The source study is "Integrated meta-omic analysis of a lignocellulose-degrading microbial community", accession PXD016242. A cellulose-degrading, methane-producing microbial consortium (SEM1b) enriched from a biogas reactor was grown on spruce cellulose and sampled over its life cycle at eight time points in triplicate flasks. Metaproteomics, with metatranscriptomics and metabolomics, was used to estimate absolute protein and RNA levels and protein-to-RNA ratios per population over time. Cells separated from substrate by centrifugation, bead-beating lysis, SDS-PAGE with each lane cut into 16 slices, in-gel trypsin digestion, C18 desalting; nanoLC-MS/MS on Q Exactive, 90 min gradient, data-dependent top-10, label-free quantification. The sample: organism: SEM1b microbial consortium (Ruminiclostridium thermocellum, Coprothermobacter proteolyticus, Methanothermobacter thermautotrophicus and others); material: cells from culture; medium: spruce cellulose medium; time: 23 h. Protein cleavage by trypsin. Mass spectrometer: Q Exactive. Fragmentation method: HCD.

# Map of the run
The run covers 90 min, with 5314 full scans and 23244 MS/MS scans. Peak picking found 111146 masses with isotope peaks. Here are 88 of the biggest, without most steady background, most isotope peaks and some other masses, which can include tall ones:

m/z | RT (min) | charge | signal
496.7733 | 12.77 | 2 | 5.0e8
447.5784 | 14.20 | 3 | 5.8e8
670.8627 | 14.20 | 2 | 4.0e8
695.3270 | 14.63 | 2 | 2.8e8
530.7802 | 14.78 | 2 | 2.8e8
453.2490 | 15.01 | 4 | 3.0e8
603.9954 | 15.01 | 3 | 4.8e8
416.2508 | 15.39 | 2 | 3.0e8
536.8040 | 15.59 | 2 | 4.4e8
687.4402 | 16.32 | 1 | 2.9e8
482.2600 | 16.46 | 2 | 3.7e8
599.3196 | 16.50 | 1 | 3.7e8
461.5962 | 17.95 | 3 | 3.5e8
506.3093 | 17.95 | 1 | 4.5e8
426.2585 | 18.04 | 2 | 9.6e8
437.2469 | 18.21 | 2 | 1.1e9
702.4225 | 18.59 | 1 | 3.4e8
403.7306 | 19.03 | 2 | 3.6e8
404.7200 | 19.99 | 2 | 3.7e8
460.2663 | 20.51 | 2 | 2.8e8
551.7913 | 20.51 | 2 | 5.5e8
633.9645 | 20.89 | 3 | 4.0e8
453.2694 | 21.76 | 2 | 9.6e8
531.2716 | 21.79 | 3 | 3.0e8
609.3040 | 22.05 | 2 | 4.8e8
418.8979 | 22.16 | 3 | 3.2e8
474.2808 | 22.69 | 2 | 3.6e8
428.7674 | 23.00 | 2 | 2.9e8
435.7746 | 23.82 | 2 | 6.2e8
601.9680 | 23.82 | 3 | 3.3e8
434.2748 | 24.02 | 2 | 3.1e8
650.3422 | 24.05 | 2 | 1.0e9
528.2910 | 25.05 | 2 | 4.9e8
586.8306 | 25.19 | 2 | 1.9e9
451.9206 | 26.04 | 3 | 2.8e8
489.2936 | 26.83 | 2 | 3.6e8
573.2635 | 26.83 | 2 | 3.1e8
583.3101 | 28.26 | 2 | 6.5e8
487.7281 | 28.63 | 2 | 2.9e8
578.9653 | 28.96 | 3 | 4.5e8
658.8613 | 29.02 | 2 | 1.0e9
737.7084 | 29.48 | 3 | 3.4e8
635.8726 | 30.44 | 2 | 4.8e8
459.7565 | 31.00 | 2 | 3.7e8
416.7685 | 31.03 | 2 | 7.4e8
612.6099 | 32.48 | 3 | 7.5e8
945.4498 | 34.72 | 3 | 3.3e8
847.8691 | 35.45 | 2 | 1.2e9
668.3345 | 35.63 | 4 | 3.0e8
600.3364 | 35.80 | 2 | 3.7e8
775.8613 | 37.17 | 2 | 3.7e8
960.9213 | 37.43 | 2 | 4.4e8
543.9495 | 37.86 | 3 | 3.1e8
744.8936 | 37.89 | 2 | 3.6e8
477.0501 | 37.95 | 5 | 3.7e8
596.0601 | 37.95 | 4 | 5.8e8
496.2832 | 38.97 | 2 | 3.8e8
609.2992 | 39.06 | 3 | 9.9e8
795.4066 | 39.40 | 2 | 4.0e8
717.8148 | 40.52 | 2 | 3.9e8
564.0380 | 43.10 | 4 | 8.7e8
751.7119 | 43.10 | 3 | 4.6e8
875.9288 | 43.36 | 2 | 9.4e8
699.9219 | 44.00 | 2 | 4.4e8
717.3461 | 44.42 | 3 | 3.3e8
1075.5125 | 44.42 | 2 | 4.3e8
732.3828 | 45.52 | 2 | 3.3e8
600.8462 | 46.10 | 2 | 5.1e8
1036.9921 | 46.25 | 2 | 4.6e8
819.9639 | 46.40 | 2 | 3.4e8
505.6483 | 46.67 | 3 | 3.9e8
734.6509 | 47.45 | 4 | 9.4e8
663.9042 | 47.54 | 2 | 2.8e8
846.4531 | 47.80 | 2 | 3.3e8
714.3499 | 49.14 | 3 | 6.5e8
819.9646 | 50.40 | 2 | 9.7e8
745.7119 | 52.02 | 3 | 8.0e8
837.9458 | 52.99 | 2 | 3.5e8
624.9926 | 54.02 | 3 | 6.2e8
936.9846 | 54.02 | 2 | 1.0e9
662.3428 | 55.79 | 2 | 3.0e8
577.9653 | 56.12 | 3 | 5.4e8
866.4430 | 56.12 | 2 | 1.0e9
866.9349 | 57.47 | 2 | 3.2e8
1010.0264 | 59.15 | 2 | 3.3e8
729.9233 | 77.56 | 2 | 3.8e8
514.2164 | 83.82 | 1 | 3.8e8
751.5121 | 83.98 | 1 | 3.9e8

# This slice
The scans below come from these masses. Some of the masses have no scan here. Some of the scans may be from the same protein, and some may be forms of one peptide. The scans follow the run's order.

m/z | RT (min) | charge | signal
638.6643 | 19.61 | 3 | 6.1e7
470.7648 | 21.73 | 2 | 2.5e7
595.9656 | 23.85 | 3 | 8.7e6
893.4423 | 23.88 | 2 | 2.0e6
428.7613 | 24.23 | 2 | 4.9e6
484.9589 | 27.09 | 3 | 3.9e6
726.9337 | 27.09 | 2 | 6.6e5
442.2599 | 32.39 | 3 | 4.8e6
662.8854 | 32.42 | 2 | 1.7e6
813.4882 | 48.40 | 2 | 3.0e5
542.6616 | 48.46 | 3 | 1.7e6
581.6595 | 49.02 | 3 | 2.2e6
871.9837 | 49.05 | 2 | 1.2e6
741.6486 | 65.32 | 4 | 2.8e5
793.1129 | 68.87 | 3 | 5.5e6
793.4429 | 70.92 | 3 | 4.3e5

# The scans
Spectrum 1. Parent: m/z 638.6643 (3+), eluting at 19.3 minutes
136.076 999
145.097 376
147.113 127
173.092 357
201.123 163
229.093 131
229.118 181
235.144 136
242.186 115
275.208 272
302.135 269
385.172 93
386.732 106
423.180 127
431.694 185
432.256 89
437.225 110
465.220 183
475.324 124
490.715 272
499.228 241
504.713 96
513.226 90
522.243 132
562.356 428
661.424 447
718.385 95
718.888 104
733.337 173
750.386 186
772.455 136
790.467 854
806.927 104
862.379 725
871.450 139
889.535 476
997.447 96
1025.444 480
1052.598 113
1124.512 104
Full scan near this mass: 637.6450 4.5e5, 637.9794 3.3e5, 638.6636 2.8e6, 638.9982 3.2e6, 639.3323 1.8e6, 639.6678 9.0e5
Interpreted peaks:
147.11 y1
275.21 y2
475.32 y4
562.36 y5
661.42 y6
790.47 y7
889.54 y8
1052.60 y9
229.09 b3
465.22 b5
522.24 b6
733.34 b8
862.38 b9
431.69 b9²⁺
1025.44 b10
513.23 b10²⁺
1124.51 b11
772.46 y7-H2O
386.73 y7-H2O²⁺
423.18 b9-NH3²⁺
504.71 b10-NH3²⁺
437.23 a5
997.45 a10
201.12 int. SL
229.12 int. VE
242.19 int. LK
136.08 immonium Y
Matches: {"GGNVHGPNEYVEVSSLKK": "99%"}
Protein: Succinyl-diaminopimelate desuccinylase (COPRO5265_1515, B5Y693, Coprothermobacter proteolyticus)

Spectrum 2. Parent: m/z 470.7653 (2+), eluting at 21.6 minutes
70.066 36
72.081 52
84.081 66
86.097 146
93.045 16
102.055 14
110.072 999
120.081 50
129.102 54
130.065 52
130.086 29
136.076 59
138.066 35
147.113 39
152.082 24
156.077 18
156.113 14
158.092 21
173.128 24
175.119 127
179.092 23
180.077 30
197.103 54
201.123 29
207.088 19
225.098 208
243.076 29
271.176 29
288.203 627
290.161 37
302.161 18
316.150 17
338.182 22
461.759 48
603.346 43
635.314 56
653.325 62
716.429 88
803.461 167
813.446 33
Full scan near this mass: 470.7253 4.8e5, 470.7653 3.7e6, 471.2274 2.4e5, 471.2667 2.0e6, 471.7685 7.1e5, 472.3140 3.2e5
Interpreted peaks:
175.12 y1
288.20 y2
603.35 y5
716.43 y6
803.46 y7
225.10 b2
338.18 b3
653.33 b6
158.09 y1-NH3
271.18 y2-NH3
207.09 b2-H2O
635.31 b6-H2O
197.10 a2
461.76 parent-H2O²⁺
173.13 int. SL-CO
201.12 int. SL
316.15 int. SLD
86.10 immonium L/I
110.07 immonium H
Matches: {"HSLSLDIR": "99%"}
Protein: Succinyl-diaminopimelate desuccinylase (COPRO5265_1515, B5Y693, Coprothermobacter proteolyticus)

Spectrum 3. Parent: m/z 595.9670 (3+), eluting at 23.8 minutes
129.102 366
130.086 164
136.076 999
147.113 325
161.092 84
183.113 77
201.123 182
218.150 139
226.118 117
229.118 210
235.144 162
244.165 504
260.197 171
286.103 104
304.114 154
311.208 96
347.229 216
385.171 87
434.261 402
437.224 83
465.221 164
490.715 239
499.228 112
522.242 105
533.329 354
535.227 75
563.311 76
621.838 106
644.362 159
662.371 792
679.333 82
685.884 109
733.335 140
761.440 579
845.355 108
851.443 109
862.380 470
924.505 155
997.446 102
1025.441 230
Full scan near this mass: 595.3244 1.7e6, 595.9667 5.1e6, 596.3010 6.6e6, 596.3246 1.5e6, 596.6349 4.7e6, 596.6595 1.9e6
Relative to scan 1, this peptide measures about 128.09 Da lighter. Recurring here: that scan's b5, b6, b8, b9, b10 and y1. Shifted by that mass: scan 1's y4 to 347.23 (y3 here), y5 to 434.26 (y4 here), y6 to 533.33 (y5 here), y7 to 662.37 (y6 here), y8 to 761.44 (y7 here).
Interpreted peaks:
147.11 y1
260.20 y2
347.23 y3
434.26 y4
533.33 y5
662.37 y6
761.44 y7
924.51 y8
465.22 b5
522.24 b6
733.34 b8
862.38 b9
1025.44 b10
129.10 y1-H2O
130.09 y1-NH3
644.36 y6-H2O
845.36 b9-NH3
437.22 a5
997.45 a10
183.11 int. SL-H2O
201.12 int. SL
229.12 int. VE
136.08 immonium Y
Matches: {"GGNVHGPNEYVEVSSLK": "99%"}
Protein: Succinyl-diaminopimelate desuccinylase (COPRO5265_1515, B5Y693, Coprothermobacter proteolyticus)

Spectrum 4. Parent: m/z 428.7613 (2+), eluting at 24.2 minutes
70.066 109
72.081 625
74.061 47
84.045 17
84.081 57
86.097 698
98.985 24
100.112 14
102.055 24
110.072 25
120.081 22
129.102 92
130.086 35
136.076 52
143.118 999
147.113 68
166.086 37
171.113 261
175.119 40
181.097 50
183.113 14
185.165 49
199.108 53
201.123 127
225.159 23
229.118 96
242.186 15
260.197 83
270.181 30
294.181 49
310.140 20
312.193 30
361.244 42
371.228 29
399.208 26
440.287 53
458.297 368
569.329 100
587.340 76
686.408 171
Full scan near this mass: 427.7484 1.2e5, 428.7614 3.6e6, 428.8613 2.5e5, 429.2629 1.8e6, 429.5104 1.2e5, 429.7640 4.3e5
Interpreted peaks:
147.11 y1
260.20 y2
361.24 y3
458.30 y4
587.34 y5
686.41 y6
171.11 b2
270.18 b3
129.10 y1-H2O
130.09 y1-NH3
440.29 y4-H2O
569.33 y5-H2O
143.12 a2
242.19 a3
181.10 int. PT-H2O
199.11 int. PT
201.12 int. VE-CO
229.12 int. VE
294.18 int. PTL-H2O
312.19 int. PTL
70.07 immonium P
72.08 immonium V
74.06 immonium T
84.05 immonium E-H2O
84.08 immonium K-NH3
86.10 immonium L/I
102.06 immonium E
Matches: {"GLVEPTLK": "98%"}
Protein: FAD-dependent protein C-terminal domain-containing protein (TEPIRE1_2817, F4LV62, Tepidanaerobacter acetatoxydans)

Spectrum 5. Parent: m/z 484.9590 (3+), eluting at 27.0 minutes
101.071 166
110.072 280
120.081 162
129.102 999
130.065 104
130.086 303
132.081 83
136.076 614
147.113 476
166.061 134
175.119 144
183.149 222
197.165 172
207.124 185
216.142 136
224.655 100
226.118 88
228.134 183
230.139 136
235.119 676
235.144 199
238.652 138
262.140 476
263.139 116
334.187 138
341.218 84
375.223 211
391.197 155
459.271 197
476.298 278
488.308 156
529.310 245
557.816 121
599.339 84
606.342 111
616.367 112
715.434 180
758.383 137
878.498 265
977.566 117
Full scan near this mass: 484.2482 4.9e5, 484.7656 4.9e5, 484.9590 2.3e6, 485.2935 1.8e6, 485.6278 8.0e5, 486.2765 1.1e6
Interpreted peaks:
147.11 y1
262.14 y2
375.22 y3
488.31 y4
616.37 y5
715.43 y6
878.50 y7
977.57 y8
557.82 y9²⁺
606.34 y10²⁺
476.30 b4
238.65 b4²⁺
129.10 y1-H2O
130.09 y1-NH3
599.34 y5-NH3
459.27 b4-NH3
230.14 b4-NH3²⁺
207.12 int. PH-CO
228.13 int. VQ
235.12 int. PH
235.14 int. VY-CO
263.14 int. VY
334.19 int. PHV
341.22 int. VQI
391.20 int. YVQ
101.07 immonium Q
110.07 immonium H
136.08 immonium Y
Matches: {"KLPHVYVQIIDK": "99%"}
Protein: Succinyl-diaminopimelate desuccinylase (COPRO5265_1515, B5Y693, Coprothermobacter proteolyticus)

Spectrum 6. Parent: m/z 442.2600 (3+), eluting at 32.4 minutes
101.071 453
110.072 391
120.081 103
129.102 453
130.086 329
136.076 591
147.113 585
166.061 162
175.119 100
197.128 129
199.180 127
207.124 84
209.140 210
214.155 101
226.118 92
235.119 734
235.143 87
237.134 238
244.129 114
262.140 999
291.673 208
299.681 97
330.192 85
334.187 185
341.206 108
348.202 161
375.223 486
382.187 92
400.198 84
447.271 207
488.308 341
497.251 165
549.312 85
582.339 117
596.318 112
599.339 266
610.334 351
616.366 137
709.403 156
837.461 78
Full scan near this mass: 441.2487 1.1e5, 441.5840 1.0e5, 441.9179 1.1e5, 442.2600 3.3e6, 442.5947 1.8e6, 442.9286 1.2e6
Against scan 5, this peptide measures about 128.10 Da lighter. The peaks in common include scan 5's y1, y2, y3, y4 and y5. Shifted by that mass: that scan's b4 to 348.20 (b3 here).
Interpreted peaks:
147.11 y1
262.14 y2
375.22 y3
488.31 y4
616.37 y5
348.20 b3
447.27 b4
610.33 b5
709.40 b6
837.46 b7
129.10 y1-H2O
130.09 y1-NH3
244.13 y2-H2O
599.34 y5-NH3
299.68 y5-H2O²⁺
330.19 b3-H2O
582.34 a5
207.12 int. PH-CO
209.14 int. HV-CO
235.12 int. PH
237.13 int. HV
334.19 int. PHV
400.20 int. HVY
497.25 int. PHVY
596.32 int. PHVYV
101.07 immonium Q
110.07 immonium H
136.08 immonium Y
Matches: {"LPHVYVQIIDK": "99%"}
Protein: Succinyl-diaminopimelate desuccinylase (COPRO5265_1515, B5Y693, Coprothermobacter proteolyticus)

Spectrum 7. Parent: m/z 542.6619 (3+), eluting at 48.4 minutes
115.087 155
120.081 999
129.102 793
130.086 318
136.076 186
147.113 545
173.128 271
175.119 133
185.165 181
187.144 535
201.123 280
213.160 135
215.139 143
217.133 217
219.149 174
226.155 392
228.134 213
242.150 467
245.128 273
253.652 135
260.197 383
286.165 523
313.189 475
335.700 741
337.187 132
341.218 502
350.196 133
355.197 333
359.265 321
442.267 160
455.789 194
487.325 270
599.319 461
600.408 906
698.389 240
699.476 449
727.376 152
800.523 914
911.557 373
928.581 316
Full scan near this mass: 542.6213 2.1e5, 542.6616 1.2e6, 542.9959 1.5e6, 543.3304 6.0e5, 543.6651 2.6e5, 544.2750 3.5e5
Interpreted peaks:
147.11 y1
260.20 y2
359.27 y3
487.33 y4
600.41 y5
699.48 y6
800.52 y7
928.58 y8
226.16 b2
355.20 b3
599.32 b5
698.39 b6
129.10 y1-H2O
130.09 y1-NH3
911.56 y8-NH3
455.79 y8-H2O²⁺
337.19 b3-H2O
173.13 int. TV-CO
185.17 int. VL-CO
201.12 int. TV
213.16 int. VL
217.13 int. PF-CO
228.13 int. VQ
242.15 int. LQ
245.13 int. PF
341.22 int. VLQ
442.27 int. QTVL
120.08 immonium F
Matches: {"PKEPFVQTVLQVLK": "99%"}
Protein: Succinyl-diaminopimelate desuccinylase (COPRO5265_1515, B5Y693, Coprothermobacter proteolyticus)

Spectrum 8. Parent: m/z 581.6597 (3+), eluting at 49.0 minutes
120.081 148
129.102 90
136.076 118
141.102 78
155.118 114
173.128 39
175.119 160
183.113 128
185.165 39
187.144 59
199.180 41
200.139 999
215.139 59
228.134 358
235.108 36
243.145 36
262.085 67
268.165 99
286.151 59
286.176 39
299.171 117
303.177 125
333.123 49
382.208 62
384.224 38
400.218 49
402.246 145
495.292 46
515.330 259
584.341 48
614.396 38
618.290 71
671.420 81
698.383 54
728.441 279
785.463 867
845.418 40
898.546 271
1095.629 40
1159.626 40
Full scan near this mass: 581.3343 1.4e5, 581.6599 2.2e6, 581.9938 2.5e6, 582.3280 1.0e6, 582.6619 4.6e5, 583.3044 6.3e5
Interpreted peaks:
175.12 y1
303.18 y2
402.25 y3
515.33 y4
614.40 y5
671.42 y6
728.44 y7
785.46 y8
898.55 y9
1159.63 y11
228.13 b2
299.17 b3
400.22 b4
584.34 b6
698.38 b7
845.42 b8
286.15 y2-NH3
1095.63 y11-CH4SO
382.21 b4-H2O
495.29 b5-H2O
200.14 a2
187.14 int. TL-CO
215.14 int. TL
262.09 int. NM[+15.9949]
268.17 int. IAT-H2O
286.18 int. IAT
333.12 int. ANM[+15.9949]
Matches: {"NIATLANM[+15.9949]LGGGVLVQR": "99%"}
Protein: FAD-dependent protein C-terminal domain-containing protein (TEPIRE1_2817, F4LV62, Tepidanaerobacter acetatoxydans)

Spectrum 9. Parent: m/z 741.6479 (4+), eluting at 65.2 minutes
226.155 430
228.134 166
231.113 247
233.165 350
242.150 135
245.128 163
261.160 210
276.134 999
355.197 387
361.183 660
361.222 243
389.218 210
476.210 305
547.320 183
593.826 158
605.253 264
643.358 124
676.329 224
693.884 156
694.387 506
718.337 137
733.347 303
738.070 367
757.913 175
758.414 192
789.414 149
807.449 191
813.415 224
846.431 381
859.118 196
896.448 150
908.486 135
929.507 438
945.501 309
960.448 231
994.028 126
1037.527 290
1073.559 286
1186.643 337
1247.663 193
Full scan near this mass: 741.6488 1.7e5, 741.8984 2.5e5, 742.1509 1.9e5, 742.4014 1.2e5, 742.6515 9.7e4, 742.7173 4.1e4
Interpreted peaks:
361.18 y3
476.21 y4
605.25 y5
733.35 y6
846.43 y7
945.50 y8
1073.56 y9
1186.64 y10
593.83 y10²⁺
643.36 y11²⁺
693.88 y12²⁺
757.91 y13²⁺
807.45 y14²⁺
929.51 y16²⁺
994.03 y17²⁺
738.07 y19³⁺
859.12 y22³⁺
276.13 b3
389.22 b4
361.22 a4
226.16 int. PK
228.13 int. VQ
233.17 int. FL-CO
242.15 int. LQ
245.13 int. PF
261.16 int. FL
355.20 int. PKE
758.41 y13²⁺ iso1
Matches: {"AGFLFTDPKEPFVQTVLQVLKEN[+0.9840]GER": "99%"}
Protein: Succinyl-diaminopimelate desuccinylase (COPRO5265_1515, B5Y693, Coprothermobacter proteolyticus)

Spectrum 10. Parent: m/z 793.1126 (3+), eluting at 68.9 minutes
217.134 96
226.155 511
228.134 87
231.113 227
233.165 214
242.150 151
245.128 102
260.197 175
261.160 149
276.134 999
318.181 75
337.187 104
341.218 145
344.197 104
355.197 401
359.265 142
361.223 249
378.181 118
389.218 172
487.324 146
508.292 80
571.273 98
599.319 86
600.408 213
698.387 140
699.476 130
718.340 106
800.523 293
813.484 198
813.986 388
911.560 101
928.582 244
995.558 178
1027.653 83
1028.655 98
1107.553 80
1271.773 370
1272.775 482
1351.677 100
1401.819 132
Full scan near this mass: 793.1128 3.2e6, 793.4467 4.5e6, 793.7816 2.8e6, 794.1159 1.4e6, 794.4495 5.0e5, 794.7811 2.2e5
Compared with scan 7, this peptide measures about 751.35 Da heavier. Recurring here: scan 7's y2, y3, y4, y5, y6, y7 and y8.
Interpreted peaks:
260.20 y2
359.27 y3
487.32 y4
600.41 y5
699.48 y6
800.52 y7
928.58 y8
1027.65 y9
1271.77 y11
813.48 y14²⁺
276.13 b3
389.22 b4
911.56 y8-NH3
361.22 a4
217.13 int. PF-CO
226.16 int. PK
228.13 int. VQ
233.17 int. FL-CO
242.15 int. LQ
245.13 int. PF
261.16 int. FL
318.18 int. GFL
337.19 int. PKE-H2O
341.22 int. VLQ
344.20 int. PFV
355.20 int. PKE
599.32 int. PKEPF
698.39 int. PKEPFV
813.99 y14²⁺ iso1
1028.66 y9 iso1
1272.78 y11 iso1
Matches: {"AGFLFTDPKEPFVQTVLQVLK": "99%"}
Protein: Succinyl-diaminopimelate desuccinylase (COPRO5265_1515, B5Y693, Coprothermobacter proteolyticus)

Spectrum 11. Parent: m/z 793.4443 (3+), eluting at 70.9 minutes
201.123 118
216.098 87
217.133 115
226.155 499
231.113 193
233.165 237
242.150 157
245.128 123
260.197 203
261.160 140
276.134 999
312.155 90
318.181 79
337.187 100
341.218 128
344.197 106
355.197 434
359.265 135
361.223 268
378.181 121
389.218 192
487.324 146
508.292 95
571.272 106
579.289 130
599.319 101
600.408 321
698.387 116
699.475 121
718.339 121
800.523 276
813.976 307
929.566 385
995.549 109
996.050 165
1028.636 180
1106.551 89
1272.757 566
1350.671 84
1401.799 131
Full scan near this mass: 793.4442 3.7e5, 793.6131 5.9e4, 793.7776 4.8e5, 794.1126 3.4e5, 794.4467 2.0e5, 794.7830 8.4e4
Against scan 10, this peptide measures about 1.00 Da heavier. Recurring here: scan 10's b3, b4, y2, y3, y4, y5, y6 and y7. Moved by the same mass, divided by the ion's charge: scan 10's y8 to 929.57, y9 to 1028.64, y11 to 1272.76, y14²⁺ to 813.98.
Interpreted peaks:
260.20 y2
359.27 y3
487.32 y4
600.41 y5
699.48 y6
800.52 y7
929.57 y8
1028.64 y9
1272.76 y11
1401.80 y12
813.98 y14²⁺
995.55 y17²⁺
276.13 b3
389.22 b4
1106.55 b10
1350.67 b12
361.22 a4
201.12 int. TV
217.13 int. PF-CO
226.16 int. PK
233.17 int. FL-CO
242.15 int. LQ
245.13 int. PF
261.16 int. FL
318.18 int. GFL
337.19 int. PKE-H2O
341.22 int. VLQ
344.20 int. PFV
355.20 int. PKE
599.32 int. PKEPF
698.39 int. PKEPFV
996.05 y17²⁺ iso1
Matches: {"AGFLFTDPKEPFVQ[+0.9840]TVLQVLK": "99%"}
Protein: Succinyl-diaminopimelate desuccinylase (COPRO5265_1515, B5Y693, Coprothermobacter proteolyticus)

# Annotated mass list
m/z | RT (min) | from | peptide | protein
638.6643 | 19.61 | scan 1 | GGNVHGPNEYVEVSSLKK | Succinyl-diaminopimelate desuccinylase (B5Y693)
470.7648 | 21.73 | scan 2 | HSLSLDIR | Succinyl-diaminopimelate desuccinylase (B5Y693)
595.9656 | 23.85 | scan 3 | GGNVHGPNEYVEVSSLK | Succinyl-diaminopimelate desuccinylase (B5Y693)
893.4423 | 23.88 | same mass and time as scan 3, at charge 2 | GGNVHGPNEYVEVSSLK | Succinyl-diaminopimelate desuccinylase (B5Y693)
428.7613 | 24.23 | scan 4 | GLVEPTLK | FAD-dependent protein C-terminal domain-containing protein (F4LV62)
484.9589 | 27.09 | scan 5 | KLPHVYVQIIDK | Succinyl-diaminopimelate desuccinylase (B5Y693)
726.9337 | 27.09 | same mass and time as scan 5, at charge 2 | KLPHVYVQIIDK | Succinyl-diaminopimelate desuccinylase (B5Y693)
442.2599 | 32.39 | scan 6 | LPHVYVQIIDK | Succinyl-diaminopimelate desuccinylase (B5Y693)
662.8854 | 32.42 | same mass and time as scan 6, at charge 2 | LPHVYVQIIDK | Succinyl-diaminopimelate desuccinylase (B5Y693)
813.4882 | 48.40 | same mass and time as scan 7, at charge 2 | PKEPFVQTVLQVLK | Succinyl-diaminopimelate desuccinylase (B5Y693)
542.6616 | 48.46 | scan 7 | PKEPFVQTVLQVLK | Succinyl-diaminopimelate desuccinylase (B5Y693)
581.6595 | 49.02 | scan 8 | NIATLANM[+15.9949]LGGGVLVQR | FAD-dependent protein C-terminal domain-containing protein (F4LV62)
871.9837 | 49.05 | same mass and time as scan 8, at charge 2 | NIATLANM[+15.9949]LGGGVLVQR | FAD-dependent protein C-terminal domain-containing protein (F4LV62)
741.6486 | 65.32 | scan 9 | AGFLFTDPKEPFVQTVLQVLKEN[+0.9840]GER | Succinyl-diaminopimelate desuccinylase (B5Y693)
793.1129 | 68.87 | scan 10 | AGFLFTDPKEPFVQTVLQVLK | Succinyl-diaminopimelate desuccinylase (B5Y693)
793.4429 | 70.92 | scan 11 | AGFLFTDPKEPFVQ[+0.9840]TVLQVLK | Succinyl-diaminopimelate desuccinylase (B5Y693)

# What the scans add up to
- Scans 1, 2, 3, 5, 6, 7, 9, 10 and 11: 8 peptides of Succinyl-diaminopimelate desuccinylase (COPRO5265_1515, B5Y693, Coprothermobacter proteolyticus). These scans cover residues 314-321, 355-380 and 409-437 of its 441 residues.
- Scans 4 and 8: 2 peptides of FAD-dependent protein C-terminal domain-containing protein (TEPIRE1_2817, F4LV62, Tepidanaerobacter acetatoxydans). These scans cover residues 323-339 and 357-364 of its 461 residues.